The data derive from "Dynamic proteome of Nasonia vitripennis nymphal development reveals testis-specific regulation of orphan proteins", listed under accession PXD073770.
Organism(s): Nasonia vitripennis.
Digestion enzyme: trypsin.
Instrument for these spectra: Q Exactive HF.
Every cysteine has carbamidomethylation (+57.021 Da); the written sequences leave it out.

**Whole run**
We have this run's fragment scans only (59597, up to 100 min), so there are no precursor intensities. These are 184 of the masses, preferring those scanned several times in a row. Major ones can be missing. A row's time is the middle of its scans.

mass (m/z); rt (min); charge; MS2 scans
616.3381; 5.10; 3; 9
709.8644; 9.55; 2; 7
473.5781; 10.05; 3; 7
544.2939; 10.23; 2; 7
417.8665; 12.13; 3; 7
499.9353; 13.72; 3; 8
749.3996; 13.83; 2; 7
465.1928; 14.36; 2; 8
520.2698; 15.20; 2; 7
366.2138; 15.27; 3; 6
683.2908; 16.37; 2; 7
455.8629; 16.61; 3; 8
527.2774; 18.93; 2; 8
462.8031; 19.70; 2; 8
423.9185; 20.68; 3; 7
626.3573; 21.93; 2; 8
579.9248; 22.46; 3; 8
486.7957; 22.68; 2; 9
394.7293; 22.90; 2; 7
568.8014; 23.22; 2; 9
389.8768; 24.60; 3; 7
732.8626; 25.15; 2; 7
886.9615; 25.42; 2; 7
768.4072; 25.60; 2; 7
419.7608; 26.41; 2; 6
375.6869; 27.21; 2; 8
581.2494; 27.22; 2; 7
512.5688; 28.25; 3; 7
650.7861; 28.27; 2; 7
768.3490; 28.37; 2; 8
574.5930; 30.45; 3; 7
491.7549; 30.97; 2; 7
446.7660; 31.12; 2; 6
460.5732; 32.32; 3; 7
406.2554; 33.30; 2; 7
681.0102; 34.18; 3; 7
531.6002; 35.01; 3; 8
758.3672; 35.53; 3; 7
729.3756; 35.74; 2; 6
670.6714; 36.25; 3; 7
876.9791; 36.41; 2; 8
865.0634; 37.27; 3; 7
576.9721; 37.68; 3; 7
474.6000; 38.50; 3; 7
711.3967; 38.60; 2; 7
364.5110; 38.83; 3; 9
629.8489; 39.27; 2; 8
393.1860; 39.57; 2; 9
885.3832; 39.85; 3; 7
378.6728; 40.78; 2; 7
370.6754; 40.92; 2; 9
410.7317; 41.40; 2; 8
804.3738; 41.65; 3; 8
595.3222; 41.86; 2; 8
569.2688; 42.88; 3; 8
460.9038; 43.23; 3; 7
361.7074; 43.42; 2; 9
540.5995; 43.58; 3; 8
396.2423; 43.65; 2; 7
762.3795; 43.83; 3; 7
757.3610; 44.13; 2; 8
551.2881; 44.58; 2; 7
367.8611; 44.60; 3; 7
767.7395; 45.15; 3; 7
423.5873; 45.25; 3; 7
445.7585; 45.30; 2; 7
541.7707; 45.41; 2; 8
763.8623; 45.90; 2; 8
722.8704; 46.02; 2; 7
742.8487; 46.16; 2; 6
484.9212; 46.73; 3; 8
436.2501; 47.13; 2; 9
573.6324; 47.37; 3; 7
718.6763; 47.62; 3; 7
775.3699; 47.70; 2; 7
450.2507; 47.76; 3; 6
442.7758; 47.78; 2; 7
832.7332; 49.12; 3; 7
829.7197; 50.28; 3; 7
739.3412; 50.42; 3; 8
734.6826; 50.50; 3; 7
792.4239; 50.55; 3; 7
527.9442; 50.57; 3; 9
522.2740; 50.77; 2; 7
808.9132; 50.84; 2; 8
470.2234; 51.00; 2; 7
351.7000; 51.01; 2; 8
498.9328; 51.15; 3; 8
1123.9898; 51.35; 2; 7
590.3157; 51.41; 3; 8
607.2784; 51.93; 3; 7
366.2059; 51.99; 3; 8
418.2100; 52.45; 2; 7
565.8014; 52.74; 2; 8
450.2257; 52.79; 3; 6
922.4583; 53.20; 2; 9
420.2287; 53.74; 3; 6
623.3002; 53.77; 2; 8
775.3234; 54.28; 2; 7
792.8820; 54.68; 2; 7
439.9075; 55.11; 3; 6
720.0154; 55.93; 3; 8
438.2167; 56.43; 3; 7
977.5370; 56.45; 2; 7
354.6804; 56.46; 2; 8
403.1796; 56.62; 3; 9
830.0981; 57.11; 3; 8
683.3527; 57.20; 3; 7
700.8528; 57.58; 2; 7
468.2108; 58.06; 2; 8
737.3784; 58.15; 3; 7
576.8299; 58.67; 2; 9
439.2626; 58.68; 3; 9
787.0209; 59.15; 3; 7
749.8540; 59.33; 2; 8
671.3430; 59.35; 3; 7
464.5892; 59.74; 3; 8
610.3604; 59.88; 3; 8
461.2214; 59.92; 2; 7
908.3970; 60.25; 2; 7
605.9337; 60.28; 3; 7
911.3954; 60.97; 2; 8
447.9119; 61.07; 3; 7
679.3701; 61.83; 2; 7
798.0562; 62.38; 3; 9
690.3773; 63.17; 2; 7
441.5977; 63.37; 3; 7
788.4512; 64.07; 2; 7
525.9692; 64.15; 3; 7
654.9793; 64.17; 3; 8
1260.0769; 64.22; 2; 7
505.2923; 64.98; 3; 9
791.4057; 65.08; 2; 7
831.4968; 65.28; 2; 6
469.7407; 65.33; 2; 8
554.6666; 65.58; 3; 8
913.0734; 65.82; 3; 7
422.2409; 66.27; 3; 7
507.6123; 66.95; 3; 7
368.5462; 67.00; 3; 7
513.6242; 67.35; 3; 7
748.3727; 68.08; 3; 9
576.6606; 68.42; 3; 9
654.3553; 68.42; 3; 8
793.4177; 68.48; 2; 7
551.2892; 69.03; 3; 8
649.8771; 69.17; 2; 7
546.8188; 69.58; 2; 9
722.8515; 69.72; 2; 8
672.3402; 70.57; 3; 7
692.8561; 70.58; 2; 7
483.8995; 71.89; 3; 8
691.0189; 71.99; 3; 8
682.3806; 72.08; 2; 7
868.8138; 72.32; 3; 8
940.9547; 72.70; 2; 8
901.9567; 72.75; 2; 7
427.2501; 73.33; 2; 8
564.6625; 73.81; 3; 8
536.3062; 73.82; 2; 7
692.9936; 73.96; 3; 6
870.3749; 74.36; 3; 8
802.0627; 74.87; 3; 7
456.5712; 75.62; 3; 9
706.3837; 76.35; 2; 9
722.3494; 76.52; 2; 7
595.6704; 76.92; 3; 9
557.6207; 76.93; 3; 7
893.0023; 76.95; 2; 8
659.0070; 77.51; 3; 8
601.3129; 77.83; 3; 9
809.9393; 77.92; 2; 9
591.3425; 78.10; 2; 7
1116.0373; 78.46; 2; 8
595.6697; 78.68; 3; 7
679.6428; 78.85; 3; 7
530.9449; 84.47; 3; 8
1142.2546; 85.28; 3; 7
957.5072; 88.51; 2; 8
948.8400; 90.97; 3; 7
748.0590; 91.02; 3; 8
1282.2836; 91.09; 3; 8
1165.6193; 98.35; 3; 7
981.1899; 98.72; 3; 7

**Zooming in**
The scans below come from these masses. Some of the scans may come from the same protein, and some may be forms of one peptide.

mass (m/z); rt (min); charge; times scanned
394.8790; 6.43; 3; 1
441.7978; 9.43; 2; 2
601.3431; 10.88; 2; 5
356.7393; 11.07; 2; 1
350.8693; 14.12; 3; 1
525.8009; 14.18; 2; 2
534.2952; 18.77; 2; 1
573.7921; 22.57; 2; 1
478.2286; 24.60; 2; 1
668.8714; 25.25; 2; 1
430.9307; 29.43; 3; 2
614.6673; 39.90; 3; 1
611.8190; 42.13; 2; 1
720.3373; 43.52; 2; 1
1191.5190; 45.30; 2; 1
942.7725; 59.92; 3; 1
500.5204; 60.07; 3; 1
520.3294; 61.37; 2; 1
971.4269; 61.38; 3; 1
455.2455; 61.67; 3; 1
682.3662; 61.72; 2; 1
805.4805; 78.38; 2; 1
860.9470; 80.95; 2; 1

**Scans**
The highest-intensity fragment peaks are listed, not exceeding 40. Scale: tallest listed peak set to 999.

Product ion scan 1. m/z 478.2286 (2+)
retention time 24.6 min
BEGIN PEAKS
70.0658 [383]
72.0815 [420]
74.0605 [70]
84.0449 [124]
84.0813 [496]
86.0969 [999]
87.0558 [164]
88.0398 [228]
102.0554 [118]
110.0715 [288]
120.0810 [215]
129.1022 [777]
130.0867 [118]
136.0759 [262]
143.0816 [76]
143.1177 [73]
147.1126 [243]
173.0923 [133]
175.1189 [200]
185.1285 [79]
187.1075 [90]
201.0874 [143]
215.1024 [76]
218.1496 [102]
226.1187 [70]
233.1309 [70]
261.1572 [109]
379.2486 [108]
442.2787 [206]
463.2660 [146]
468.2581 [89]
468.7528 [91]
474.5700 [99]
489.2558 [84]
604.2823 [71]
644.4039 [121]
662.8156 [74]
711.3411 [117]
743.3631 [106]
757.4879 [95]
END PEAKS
Best match: unassigned

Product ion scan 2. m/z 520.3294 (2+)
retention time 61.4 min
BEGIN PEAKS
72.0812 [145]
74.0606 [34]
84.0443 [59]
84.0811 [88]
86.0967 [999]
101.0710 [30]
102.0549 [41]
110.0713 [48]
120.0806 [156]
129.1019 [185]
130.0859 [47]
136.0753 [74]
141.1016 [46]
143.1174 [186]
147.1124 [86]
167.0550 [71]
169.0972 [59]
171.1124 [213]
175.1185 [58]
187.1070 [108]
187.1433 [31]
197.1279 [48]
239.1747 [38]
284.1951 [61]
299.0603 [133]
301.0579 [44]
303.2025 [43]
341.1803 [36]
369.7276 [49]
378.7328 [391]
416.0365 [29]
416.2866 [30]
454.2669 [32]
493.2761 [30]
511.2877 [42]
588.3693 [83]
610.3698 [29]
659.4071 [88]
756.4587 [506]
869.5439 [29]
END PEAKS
Best match: GIIPATALGVK
How sure: 99%
Source protein: methenyltetrahydrofolate cyclohydrolase (A0A7M7QSM1)
Peak identities: 147.11 [y1], 303.20 [y3], 416.29 [y4], 588.37 [y6], 659.41 [y7], 756.46 [y8], 378.73 [y8^2+], 869.54 [y9], 171.11 [b2], 284.20 [b3], 129.10 [y1-H2O], 130.09 [y1-NH3], 369.73 [y8-H2O^2+], 143.12 [a2], 141.10 [internal-PA-CO], 169.10 [internal-PA], 341.18 [internal-PATA], 454.27 [internal-PATAL], 511.29 [internal-PATALG], 72.08 [V immonium], 74.06 [T immonium], 84.08 [K-NH3 immonium], 86.10 [L/I immonium]

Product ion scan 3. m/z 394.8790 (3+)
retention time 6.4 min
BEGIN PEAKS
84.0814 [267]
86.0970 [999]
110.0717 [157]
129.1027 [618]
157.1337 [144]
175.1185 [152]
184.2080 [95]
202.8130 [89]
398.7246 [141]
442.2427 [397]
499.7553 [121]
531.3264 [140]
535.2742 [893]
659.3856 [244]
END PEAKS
Best match: IADSHQKVER
How sure: 99%
Source protein: Uncharacterized protein (A0A7M7GH81)
Peak identities: 175.12 [y1], 531.33 [y4], 659.39 [y5], 398.72 [y6^2+], 442.24 [y7^2+], 499.76 [y8^2+], 535.27 [y9^2+], 157.13 [a2], 84.08 [K-NH3 immonium], 86.10 [L/I immonium], 110.07 [H immonium]

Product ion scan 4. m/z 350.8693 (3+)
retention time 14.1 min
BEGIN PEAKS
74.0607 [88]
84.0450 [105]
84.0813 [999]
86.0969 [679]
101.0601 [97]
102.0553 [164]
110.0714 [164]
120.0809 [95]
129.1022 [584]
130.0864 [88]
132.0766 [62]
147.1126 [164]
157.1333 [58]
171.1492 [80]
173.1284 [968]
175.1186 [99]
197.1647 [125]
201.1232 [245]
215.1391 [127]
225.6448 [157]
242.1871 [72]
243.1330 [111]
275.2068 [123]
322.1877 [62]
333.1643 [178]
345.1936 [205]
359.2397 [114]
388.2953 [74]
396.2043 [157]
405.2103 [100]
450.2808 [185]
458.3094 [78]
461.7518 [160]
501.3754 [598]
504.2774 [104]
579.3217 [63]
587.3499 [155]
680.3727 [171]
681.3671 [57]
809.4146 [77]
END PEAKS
Best match: KIETEFRK
How sure: 99%
Source protein: Mesencephalic astrocyte-derived neurotrophic factor homolog (A0A7M7GE03)
Peak identities: 147.11 [y1], 74.06 [y1^2+], 450.28 [y3], 225.64 [y3^2+], 579.32 [y4], 680.37 [y5], 809.41 [y6], 405.21 [y6^2+], 461.75 [y7^2+], 242.19 [b2], 129.10 [y1-H2O], 130.09 [y1-NH3], 396.20 [y6-H2O^2+], 345.19 [parent-NH3^3+], 84.05 [E-H2O immonium], 84.08 [K-NH3 immonium], 86.10 [L/I immonium], 102.06 [E immonium], 120.08 [F immonium]

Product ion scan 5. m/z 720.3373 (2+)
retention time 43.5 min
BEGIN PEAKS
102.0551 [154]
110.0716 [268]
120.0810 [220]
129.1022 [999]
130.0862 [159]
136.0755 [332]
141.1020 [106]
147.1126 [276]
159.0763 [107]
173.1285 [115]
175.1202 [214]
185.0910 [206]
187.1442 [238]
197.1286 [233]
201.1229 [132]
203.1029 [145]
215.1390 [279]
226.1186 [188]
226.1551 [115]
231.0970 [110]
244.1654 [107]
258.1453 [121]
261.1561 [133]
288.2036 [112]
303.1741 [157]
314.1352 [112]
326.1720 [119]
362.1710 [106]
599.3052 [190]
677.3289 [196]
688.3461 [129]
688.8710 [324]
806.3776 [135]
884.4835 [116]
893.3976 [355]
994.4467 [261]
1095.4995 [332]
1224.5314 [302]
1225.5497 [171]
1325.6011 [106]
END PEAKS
Best match: ITETTSEMEELR selected as M+1
How sure: 99%
Source protein: RUN and FYVE domain-containing protein 2 (A0A7M7LQS8)
Peak identities: 175.12 [y1], 288.20 [y2], 677.33 [y5], 806.38 [y6], 994.45 [y8], 1095.50 [y9], 1224.53 [y10], 1325.60 [y11], 215.14 [b2], 893.40 [b8], 197.13 [b2-H2O], 326.17 [b3-H2O], 187.14 [a2], 102.06 [E immonium]

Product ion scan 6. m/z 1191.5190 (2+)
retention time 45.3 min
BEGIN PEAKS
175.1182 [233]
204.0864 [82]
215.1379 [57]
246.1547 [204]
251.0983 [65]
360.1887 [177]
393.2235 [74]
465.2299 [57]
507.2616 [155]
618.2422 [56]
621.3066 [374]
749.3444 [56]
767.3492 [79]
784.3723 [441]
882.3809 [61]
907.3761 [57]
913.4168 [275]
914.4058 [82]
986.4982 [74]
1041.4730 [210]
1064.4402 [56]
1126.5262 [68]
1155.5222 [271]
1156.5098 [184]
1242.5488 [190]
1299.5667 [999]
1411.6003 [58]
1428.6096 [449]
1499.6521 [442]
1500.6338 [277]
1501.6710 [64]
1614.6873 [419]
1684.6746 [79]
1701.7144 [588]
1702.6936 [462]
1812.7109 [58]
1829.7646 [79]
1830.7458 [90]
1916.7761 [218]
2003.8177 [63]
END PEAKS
Best match: ITYSSQSDAEGSNQEYNNFAR selected as M+1
How sure: 99%
Source protein: Uncharacterized protein (A0A7M7GH81)
Peak identities: 175.12 [y1], 246.15 [y2], 393.22 [y3], 507.26 [y4], 621.31 [y5], 784.37 [y6], 913.42 [y7], 1041.47 [y8], 1155.52 [y9], 1242.55 [y10], 1299.57 [y11], 1428.61 [y12], 1499.65 [y13], 1614.69 [y14], 1701.71 [y15], 1829.76 [y16], 1916.78 [y17], 2003.82 [y18], 215.14 [b2], 465.23 [b4], 767.35 [b7], 882.38 [b8], 1411.60 [y12-NH3], 1684.67 [y15-NH3], 1812.71 [y16-NH3], 360.19 [b3-H2O], 749.34 [b7-H2O], 1064.44 [b10-H2O]

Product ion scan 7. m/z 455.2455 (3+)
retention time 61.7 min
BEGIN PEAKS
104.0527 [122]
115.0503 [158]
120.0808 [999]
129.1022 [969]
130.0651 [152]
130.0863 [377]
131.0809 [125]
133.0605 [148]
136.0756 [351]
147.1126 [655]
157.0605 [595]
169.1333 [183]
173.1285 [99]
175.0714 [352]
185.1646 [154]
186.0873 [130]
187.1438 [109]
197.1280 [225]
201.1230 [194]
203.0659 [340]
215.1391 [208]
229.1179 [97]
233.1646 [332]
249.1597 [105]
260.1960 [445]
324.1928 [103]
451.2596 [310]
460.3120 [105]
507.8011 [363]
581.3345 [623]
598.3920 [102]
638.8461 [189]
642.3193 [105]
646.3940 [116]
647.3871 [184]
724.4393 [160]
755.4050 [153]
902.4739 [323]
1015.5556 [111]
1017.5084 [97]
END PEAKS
Best match: SDFINRIEELK
How sure: 99%
Source protein: Mesencephalic astrocyte-derived neurotrophic factor homolog (A0A7M7GE03)
Peak identities: 147.11 [y1], 260.20 [y2], 451.26 [y7^2+], 507.80 [y8^2+], 581.33 [y9^2+], 638.85 [y10^2+], 203.07 [b2], 129.10 [y1-H2O], 130.09 [y1-NH3], 175.07 [a2], 120.08 [F immonium]

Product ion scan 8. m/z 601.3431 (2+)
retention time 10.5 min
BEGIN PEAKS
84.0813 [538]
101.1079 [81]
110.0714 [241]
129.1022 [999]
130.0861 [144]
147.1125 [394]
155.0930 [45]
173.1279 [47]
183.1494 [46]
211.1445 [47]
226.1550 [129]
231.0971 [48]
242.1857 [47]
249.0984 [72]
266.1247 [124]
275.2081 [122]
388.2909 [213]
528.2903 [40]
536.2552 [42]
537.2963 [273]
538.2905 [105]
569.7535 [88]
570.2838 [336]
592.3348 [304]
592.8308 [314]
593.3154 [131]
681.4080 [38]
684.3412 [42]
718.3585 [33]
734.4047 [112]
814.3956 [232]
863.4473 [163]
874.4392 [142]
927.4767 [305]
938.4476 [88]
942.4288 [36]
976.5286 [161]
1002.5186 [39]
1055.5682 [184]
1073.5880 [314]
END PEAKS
Best match: KEEAVQELKK
How sure: 90%
Source protein: Uncharacterized protein (A0A7M7QHP4)
Peak identities: 147.11 [y1], 275.21 [y2], 388.29 [y3], 1073.59 [y9], 537.30 [y9^2+], 814.40 [b7], 927.48 [b8], 1055.57 [b9], 528.29 [b9^2+], 129.10 [y1-H2O], 130.09 [y1-NH3], 101.11 [a1], 592.33 [parent-H2O^2+], 592.83 [parent-NH3^2+], 242.19 [internal-LK], 84.08 [K-NH3 immonium]

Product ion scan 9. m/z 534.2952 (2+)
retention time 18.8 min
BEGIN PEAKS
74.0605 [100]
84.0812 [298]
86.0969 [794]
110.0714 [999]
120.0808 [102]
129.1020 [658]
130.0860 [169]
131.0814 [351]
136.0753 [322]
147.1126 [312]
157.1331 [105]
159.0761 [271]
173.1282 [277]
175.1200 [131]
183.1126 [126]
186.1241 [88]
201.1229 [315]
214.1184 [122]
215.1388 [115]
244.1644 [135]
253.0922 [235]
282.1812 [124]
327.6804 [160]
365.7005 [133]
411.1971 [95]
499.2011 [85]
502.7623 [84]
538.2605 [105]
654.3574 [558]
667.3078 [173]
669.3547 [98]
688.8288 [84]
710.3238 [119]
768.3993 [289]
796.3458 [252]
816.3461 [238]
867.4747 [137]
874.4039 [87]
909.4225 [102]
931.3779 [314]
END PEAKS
Best match: VTVNPANQPK
How sure: 99%
Source protein: Uncharacterized protein (A0A7M7GH81)
Peak identities: 147.11 [y1], 244.16 [y2], 654.36 [y6], 327.68 [y6^2+], 768.40 [y7], 867.47 [y8], 201.12 [b2], 129.10 [y1-H2O], 130.09 [y1-NH3], 183.11 [b2-H2O], 282.18 [b3-H2O], 173.13 [a2], 411.20 [internal-PANQ], 74.06 [T immonium], 84.08 [K-NH3 immonium]

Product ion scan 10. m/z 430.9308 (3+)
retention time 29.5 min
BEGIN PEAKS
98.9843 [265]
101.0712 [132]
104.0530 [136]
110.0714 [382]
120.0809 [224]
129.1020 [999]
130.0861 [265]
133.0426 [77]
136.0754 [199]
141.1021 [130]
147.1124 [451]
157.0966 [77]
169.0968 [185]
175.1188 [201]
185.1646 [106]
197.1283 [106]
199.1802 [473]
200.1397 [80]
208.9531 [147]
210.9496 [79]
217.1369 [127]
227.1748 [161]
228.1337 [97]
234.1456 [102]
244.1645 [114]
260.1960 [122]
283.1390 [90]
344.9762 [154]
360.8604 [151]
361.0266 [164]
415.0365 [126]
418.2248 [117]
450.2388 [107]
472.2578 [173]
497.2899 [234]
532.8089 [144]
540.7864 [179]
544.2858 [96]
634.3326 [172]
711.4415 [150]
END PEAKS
Best match: IIAPANPEKPIK
How sure: 90%
Source protein: Abl interactor 2 (A0A7M7R254)
Peak identities: 147.11 [y1], 260.20 [y2], 711.44 [y6], 497.29 [y9^2+], 532.81 [y10^2+], 227.17 [b2], 129.10 [y1-H2O], 130.09 [y1-NH3], 199.18 [a2], 283.14 [internal-PAN]

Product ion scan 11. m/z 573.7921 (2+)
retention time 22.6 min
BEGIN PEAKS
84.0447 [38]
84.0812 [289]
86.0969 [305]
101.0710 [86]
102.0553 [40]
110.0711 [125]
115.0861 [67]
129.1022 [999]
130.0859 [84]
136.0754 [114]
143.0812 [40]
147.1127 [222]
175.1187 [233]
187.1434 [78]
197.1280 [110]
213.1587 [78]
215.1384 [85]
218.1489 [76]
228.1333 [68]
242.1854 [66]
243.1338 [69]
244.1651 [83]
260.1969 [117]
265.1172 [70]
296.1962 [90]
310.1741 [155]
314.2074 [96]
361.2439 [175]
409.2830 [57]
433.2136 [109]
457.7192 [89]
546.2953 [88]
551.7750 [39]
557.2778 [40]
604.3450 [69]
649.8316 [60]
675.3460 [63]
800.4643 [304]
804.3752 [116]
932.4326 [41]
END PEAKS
Best match: LTQEEISGNR
How sure: 99%
Source protein: Protein dopey-1 homolog (A0A7M7LQL4)
Peak identities: 175.12 [y1], 433.21 [y4], 546.30 [y5], 675.35 [y6], 804.38 [y7], 932.43 [y8], 215.14 [b2], 457.72 [y8-H2O^2+], 197.13 [b2-H2O], 187.14 [a2], 84.04 [E-H2O immonium], 86.10 [L/I immonium], 101.07 [Q immonium], 102.06 [E immonium]

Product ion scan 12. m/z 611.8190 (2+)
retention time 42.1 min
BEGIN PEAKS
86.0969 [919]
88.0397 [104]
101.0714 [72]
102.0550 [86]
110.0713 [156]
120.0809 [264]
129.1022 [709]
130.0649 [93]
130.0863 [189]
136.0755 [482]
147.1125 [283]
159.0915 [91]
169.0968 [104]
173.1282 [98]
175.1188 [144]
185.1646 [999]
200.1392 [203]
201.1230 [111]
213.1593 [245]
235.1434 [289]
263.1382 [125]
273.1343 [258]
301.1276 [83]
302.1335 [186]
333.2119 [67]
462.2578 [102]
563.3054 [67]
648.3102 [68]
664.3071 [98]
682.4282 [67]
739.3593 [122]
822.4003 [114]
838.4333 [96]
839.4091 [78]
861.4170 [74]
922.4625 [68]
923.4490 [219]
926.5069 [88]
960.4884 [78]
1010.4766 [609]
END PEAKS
Best match: LVGDVNYESVK
How sure: 99%
Source protein: methenyltetrahydrofolate cyclohydrolase (A0A7M7QSM1)
Peak identities: 147.11 [y1], 333.21 [y3], 462.26 [y4], 739.36 [y6], 838.43 [y7], 1010.48 [y9], 213.16 [b2], 129.10 [y1-H2O], 130.09 [y1-NH3], 185.16 [a2], 86.10 [L/I immonium], 88.04 [D immonium], 102.06 [E immonium], 136.08 [Y immonium]

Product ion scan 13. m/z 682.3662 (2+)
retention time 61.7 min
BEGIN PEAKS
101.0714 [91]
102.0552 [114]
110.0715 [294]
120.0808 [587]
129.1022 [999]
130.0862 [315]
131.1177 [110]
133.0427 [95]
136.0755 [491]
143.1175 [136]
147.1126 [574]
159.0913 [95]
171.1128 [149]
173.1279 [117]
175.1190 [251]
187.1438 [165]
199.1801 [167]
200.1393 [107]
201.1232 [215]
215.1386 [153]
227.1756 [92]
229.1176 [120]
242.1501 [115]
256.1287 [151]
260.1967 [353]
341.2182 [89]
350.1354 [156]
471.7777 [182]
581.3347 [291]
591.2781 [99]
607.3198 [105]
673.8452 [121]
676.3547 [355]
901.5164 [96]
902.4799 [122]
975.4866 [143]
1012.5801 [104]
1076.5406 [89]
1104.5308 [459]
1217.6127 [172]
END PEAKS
Same neutral mass as scan 7, at another charge and at about the same time. The peaks in common include that scan's y1, y2 and y9^2+.
Best match: SDFINRIEELK
How sure: 99%
Source protein: Mesencephalic astrocyte-derived neurotrophic factor homolog (A0A7M7GE03)
Peak identities: 147.11 [y1], 260.20 [y2], 901.52 [y7], 581.33 [y9^2+], 350.14 [b3], 975.49 [b8], 1104.53 [b9], 1217.61 [b10], 129.10 [y1-H2O], 130.09 [y1-NH3], 1076.54 [a9], 673.85 [parent-NH3^2+], 102.06 [E immonium], 120.08 [F immonium]

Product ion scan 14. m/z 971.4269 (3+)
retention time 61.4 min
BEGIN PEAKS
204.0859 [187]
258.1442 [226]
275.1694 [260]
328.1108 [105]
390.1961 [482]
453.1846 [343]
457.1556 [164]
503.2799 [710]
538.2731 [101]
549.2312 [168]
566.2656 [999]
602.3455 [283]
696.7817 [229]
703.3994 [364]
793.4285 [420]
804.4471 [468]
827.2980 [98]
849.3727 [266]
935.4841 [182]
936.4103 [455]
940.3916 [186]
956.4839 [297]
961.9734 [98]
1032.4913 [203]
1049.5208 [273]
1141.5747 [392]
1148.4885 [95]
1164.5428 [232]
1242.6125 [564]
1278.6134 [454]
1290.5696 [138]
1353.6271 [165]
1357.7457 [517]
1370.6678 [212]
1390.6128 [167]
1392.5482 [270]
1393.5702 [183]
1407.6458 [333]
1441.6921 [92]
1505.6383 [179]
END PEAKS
Best match: NSNHIPGESPDDELENDNMTTVLDQK
How sure: 90%
Source protein: RUN and FYVE domain-containing protein 2 (A0A7M7LQS8)
Peak identities: 275.17 [y2], 390.20 [y3], 503.28 [y4], 602.35 [y5], 703.40 [y6], 804.45 [y7], 935.48 [y8], 1049.52 [y9], 1164.54 [y10], 1407.65 [y12], 453.18 [b4], 566.27 [b5], 849.37 [b8], 936.41 [b9], 1148.49 [b11], 1392.55 [b13], 696.78 [b13^2+], 1505.64 [b14], 258.14 [y2-NH3], 1032.49 [y9-NH3], 1390.61 [y12-NH3], 1290.57 [y23-NH3^2+], 549.23 [b5-NH3], 538.27 [a5], 328.11 [internal-PDD], 457.16 [internal-PDDE]

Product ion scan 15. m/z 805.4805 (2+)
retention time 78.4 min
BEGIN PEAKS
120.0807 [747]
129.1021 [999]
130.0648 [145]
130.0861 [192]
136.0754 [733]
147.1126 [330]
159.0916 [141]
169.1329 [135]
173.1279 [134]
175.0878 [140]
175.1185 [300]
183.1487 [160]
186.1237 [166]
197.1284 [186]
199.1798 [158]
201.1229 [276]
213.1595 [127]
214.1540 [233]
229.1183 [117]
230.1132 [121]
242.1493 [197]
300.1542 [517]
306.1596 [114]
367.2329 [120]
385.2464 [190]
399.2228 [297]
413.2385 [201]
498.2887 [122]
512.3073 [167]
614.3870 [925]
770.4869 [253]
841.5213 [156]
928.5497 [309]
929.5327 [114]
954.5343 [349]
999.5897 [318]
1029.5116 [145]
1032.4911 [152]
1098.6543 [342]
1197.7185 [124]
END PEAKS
Best match: LADIVVASAGVPGLVTK
How sure: 98%
Source protein: methenyltetrahydrofolate cyclohydrolase (A0A7M7QSM1)
Peak identities: 147.11 [y1], 614.39 [y6], 770.49 [y8], 841.52 [y9], 928.55 [y10], 999.59 [y11], 1098.65 [y12], 1197.72 [y13], 300.15 [b3], 413.24 [b4], 512.31 [b5], 129.10 [y1-H2O], 130.09 [y1-NH3], 385.25 [a4], 230.11 [internal-ASA], 367.23 [internal-VPGL], 399.22 [internal-ADIV]

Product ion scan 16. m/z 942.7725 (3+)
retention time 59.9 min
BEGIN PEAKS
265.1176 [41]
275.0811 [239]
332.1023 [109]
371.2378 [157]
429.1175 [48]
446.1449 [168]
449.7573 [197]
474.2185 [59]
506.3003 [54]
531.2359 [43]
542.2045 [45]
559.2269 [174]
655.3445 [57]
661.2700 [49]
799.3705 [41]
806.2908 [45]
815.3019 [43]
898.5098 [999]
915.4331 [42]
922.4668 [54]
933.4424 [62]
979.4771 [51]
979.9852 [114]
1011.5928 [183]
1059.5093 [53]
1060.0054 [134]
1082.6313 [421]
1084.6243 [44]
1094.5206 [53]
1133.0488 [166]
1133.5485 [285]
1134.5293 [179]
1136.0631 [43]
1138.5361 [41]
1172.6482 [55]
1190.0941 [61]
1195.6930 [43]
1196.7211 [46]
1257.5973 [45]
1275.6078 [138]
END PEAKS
Best match: NCGNIFCN[Deamidated]ACSDNTIALPNSTKPVR selected as M+2
How sure: 75%
Alternative assignments: NCGNIFCNACSDNTIALPNSTKPVR selected as M+3, probability 10%; NCGNIFCNACSDN[Deamidated]TIALPNSTKPVR selected as M+2, probability 5%
Source protein: RUN and FYVE domain-containing protein 2 (A0A7M7LQS8)
Peak identities for the first candidate: 371.24 [y3], 898.51 [y8], 449.76 [y8^2+], 1011.59 [y9], 506.30 [y9^2+], 1082.63 [y10], 922.47 [y17^2+], 979.99 [y18^2+], 1060.01 [y19^2+], 1133.55 [y20^2+], 1275.61 [y23^2+], 275.08 [b2], 332.10 [b3], 446.14 [b4], 559.23 [b5], 429.12 [b4-NH3], 542.20 [b5-NH3], 531.24 [a5]

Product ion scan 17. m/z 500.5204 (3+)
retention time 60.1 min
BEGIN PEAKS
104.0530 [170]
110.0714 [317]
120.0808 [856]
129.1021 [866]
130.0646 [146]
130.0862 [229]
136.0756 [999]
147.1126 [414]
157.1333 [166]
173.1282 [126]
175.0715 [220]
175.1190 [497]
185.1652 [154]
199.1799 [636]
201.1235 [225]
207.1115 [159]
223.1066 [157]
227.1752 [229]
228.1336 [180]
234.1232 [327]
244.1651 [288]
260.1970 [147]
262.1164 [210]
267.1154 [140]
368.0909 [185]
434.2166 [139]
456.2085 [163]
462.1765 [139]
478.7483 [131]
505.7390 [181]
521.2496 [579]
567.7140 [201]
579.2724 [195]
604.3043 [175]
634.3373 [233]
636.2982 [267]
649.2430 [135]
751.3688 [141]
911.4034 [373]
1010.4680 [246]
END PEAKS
Best match: unknown

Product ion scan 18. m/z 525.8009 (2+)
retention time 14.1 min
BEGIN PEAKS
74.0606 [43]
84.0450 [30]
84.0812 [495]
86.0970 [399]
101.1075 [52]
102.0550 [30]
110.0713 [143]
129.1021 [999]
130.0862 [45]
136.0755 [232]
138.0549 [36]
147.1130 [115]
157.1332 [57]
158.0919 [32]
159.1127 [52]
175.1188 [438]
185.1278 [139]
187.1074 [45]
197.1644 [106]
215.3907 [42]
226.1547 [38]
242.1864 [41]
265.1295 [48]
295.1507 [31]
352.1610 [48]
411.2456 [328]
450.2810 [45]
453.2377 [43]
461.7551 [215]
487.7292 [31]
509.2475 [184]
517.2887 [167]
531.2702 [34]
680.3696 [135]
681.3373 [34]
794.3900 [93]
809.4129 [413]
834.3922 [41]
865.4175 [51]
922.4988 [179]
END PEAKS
Same neutral mass as scan 4, at another charge and at about the same time. The peaks in common include that scan's b2, y1, y3, y5, y6 and y7^2+.
Best match: KIETEFRK
How sure: 99%
Source protein: Mesencephalic astrocyte-derived neurotrophic factor homolog (A0A7M7GE03)
Peak identities: 147.11 [y1], 450.28 [y3], 680.37 [y5], 809.41 [y6], 922.50 [y7], 461.76 [y7^2+], 242.19 [b2], 129.10 [y1-H2O], 130.09 [y1-NH3], 453.24 [y7-NH3^2+], 101.11 [a1], 517.29 [parent-NH3^2+], 74.06 [T immonium], 84.05 [E-H2O immonium], 84.08 [K-NH3 immonium], 86.10 [L/I immonium], 102.06 [E immonium]

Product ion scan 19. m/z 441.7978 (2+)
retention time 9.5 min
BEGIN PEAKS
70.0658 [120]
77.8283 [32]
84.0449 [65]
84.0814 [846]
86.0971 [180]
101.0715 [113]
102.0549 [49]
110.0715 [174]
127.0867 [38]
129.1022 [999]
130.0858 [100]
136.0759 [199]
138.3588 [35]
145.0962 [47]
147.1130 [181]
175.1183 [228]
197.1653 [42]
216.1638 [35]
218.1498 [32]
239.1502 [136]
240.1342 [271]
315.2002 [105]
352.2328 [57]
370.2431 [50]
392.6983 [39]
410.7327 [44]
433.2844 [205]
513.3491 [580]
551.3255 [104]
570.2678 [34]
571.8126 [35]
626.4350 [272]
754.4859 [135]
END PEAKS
Best match: KQIPLKR
How sure: 98%
Source protein: 60S ribosomal protein L44 (A0A7M7GCY2)
Peak identities: 175.12 [y1], 513.35 [y4], 626.44 [y5], 754.49 [y6], 370.24 [b3], 239.15 [b2-H2O], 240.13 [b2-NH3], 352.23 [b3-H2O], 433.28 [parent-NH3^2+], 70.07 [P immonium], 84.04 [Q-NH3 immonium], 84.08 [K-NH3 immonium], 86.10 [L/I immonium], 101.07 [Q immonium]

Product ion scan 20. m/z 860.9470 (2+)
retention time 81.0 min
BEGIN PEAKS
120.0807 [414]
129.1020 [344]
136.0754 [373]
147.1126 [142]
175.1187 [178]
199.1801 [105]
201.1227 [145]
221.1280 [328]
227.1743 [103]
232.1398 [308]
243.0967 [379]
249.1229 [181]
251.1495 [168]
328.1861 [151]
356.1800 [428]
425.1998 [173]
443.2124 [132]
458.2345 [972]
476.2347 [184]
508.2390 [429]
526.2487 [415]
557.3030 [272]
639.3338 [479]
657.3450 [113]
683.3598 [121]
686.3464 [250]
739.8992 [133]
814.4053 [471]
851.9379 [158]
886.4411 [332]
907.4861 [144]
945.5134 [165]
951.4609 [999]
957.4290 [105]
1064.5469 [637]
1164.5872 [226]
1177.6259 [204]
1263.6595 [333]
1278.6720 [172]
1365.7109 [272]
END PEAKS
Best match: [Acetyl]-AELSTLLHQEVPEGR
How sure: 99%
Source protein: Abl interactor 2 (A0A7M7R254)
Peak identities: 175.12 [y1], 232.14 [y2], 458.23 [y4], 557.30 [y5], 686.35 [y6], 814.41 [y7], 951.46 [y8], 476.23 [y8^2+], 1064.55 [y9], 1177.63 [y10], 1278.67 [y11], 1365.71 [y12], 683.36 [y12^2+], 739.90 [y13^2+], 243.10 [b2], 356.18 [b3], 443.21 [b4], 657.35 [b6], 907.49 [b8], 1164.59 [b10], 1263.66 [b11], 425.20 [b4-H2O], 526.25 [b5-H2O], 639.33 [b6-H2O], 328.19 [a3], 851.94 [parent-H2O^2+], 199.18 [internal-LL-CO], 201.12 [internal-LS], 227.17 [internal-LL], 251.15 [internal-LH]

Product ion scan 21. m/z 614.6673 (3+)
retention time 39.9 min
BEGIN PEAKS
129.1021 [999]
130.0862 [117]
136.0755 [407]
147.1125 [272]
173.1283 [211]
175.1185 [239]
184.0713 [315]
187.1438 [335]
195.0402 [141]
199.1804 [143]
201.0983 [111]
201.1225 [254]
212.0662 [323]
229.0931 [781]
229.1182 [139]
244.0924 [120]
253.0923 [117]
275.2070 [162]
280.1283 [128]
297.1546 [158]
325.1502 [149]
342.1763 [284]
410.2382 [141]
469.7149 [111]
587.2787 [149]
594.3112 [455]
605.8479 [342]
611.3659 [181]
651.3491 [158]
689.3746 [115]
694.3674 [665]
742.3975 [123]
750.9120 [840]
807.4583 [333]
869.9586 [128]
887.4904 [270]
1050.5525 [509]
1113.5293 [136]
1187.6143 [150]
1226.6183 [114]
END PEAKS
Best match: NNILSLHYENQQLKK
How sure: 99%
Source protein: RUN and FYVE domain-containing protein 2 (A0A7M7LQS8)
Peak identities: 147.11 [y1], 275.21 [y2], 887.49 [y7], 1050.55 [y8], 1187.61 [y9], 594.31 [y9^2+], 694.37 [y11^2+], 750.91 [y12^2+], 807.46 [y13^2+], 229.09 [b2], 342.18 [b3], 129.10 [y1-H2O], 130.09 [y1-NH3], 742.40 [y12-NH3^2+], 212.07 [b2-NH3], 325.15 [b3-NH3], 201.10 [a2], 173.13 [internal-LS-CO], 201.12 [internal-LS], 244.09 [internal-EN], 136.08 [Y immonium]

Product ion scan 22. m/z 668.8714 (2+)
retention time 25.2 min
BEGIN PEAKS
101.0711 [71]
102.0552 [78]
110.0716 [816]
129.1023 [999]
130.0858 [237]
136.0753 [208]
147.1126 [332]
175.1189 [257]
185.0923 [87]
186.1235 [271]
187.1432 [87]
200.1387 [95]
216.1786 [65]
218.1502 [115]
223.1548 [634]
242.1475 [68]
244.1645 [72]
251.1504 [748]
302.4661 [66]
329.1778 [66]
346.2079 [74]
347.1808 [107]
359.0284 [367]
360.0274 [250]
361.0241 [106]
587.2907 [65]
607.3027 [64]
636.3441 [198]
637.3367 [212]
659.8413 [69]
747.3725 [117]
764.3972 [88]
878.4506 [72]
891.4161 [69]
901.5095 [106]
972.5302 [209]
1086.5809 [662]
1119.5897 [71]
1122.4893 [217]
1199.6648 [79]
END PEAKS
Best match: HLNATVQNLQAK
How sure: 99%
Source protein: RUN and FYVE domain-containing protein 2 (A0A7M7LQS8)
Peak identities: 147.11 [y1], 218.15 [y2], 346.21 [y3], 901.51 [y8], 972.53 [y9], 1086.58 [y10], 1199.66 [y11], 251.15 [b2], 636.34 [b6], 764.40 [b7], 878.45 [b8], 1119.59 [b10], 129.10 [y1-H2O], 130.09 [y1-NH3], 200.14 [y2-H2O], 329.18 [y3-NH3], 347.18 [b3-H2O], 747.37 [b7-NH3], 223.15 [a2], 242.15 [internal-LQ], 101.07 [Q immonium], 110.07 [H immonium]

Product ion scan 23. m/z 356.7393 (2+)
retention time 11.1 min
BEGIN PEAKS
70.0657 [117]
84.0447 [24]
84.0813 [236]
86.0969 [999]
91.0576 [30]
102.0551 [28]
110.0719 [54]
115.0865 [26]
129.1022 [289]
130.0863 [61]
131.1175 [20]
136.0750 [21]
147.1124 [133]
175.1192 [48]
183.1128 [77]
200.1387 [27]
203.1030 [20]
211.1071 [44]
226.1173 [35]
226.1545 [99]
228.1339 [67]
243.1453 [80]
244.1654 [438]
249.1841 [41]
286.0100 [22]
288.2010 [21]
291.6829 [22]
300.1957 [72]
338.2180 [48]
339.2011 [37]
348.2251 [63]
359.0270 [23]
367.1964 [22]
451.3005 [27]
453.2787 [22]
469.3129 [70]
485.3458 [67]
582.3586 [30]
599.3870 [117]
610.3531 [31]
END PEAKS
Best match: not identified

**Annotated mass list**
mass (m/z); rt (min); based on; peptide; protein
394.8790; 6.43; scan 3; IADSHQKVER; Uncharacterized protein (A0A7M7GH81)
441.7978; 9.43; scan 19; KQIPLKR; 60S ribosomal protein L44 (A0A7M7GCY2)
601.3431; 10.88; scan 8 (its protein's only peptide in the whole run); KEEAVQELKK; Uncharacterized protein (A0A7M7QHP4) (rests on one peptide)
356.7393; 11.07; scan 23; unassigned; -
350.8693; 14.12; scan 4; KIETEFRK; Mesencephalic astrocyte-derived neurotrophic factor homolog (A0A7M7GE03)
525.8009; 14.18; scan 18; KIETEFRK; Mesencephalic astrocyte-derived neurotrophic factor homolog (A0A7M7GE03)
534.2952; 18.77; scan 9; VTVNPANQPK; Uncharacterized protein (A0A7M7GH81)
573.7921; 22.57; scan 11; LTQEEISGNR; Protein dopey-1 homolog (A0A7M7LQL4)
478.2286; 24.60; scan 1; unassigned; -
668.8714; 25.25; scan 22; HLNATVQNLQAK; RUN and FYVE domain-containing protein 2 (A0A7M7LQS8)
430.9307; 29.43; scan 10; IIAPANPEKPIK; Abl interactor 2 (A0A7M7R254)
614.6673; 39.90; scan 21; NNILSLHYENQQLKK; RUN and FYVE domain-containing protein 2 (A0A7M7LQS8)
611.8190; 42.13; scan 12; LVGDVNYESVK; methenyltetrahydrofolate cyclohydrolase (A0A7M7QSM1)
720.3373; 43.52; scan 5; ITETTSEMEELR selected as M+1; RUN and FYVE domain-containing protein 2 (A0A7M7LQS8)
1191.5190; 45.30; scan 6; ITYSSQSDAEGSNQEYNNFAR selected as M+1; Uncharacterized protein (A0A7M7GH81)
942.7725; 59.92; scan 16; NCGNIFCN[Deamidated]ACSDNTIALPNSTKPVR selected as M+2 (uncertain); RUN and FYVE domain-containing protein 2 (A0A7M7LQS8)
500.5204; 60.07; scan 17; unassigned; -
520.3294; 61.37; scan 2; GIIPATALGVK; methenyltetrahydrofolate cyclohydrolase (A0A7M7QSM1)
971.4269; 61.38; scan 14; NSNHIPGESPDDELENDNMTTVLDQK; RUN and FYVE domain-containing protein 2 (A0A7M7LQS8)
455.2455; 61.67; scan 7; SDFINRIEELK; Mesencephalic astrocyte-derived neurotrophic factor homolog (A0A7M7GE03)
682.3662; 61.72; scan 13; SDFINRIEELK; Mesencephalic astrocyte-derived neurotrophic factor homolog (A0A7M7GE03)
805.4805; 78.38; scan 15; LADIVVASAGVPGLVTK; methenyltetrahydrofolate cyclohydrolase (A0A7M7QSM1)
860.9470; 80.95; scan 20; [Acetyl]-AELSTLLHQEVPEGR; Abl interactor 2 (A0A7M7R254)

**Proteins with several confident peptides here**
- Scans 2, 12 and 15: 3 peptides of methenyltetrahydrofolate cyclohydrolase (A0A7M7QSM1). These scans cover residues 162-172, 237-253 and 279-289 of its 327 residues.
- Scans 3, 6 and 9: 3 peptides of Uncharacterized protein (A0A7M7GH81). These scans cover residues 326-335, 362-382 and 762-771 of its 1034 residues.
- Scans 4, 7, 13 and 18: 2 peptides of Mesencephalic astrocyte-derived neurotrophic factor homolog (A0A7M7GE03). These scans cover residues 50-57 and 153-163 of its 174 residues.
- Scans 5, 14, 16, 21 and 22: 5 peptides of RUN and FYVE domain-containing protein 2 (A0A7M7LQS8). These scans cover residues 293-318, 327-338, 358-372, 391-402 and 671-695 of its 712 residues.
- Scans 10 and 20: 2 peptides of Abl interactor 2 (A0A7M7R254). These scans cover residues 2-16 and 124-135 of its 450 residues.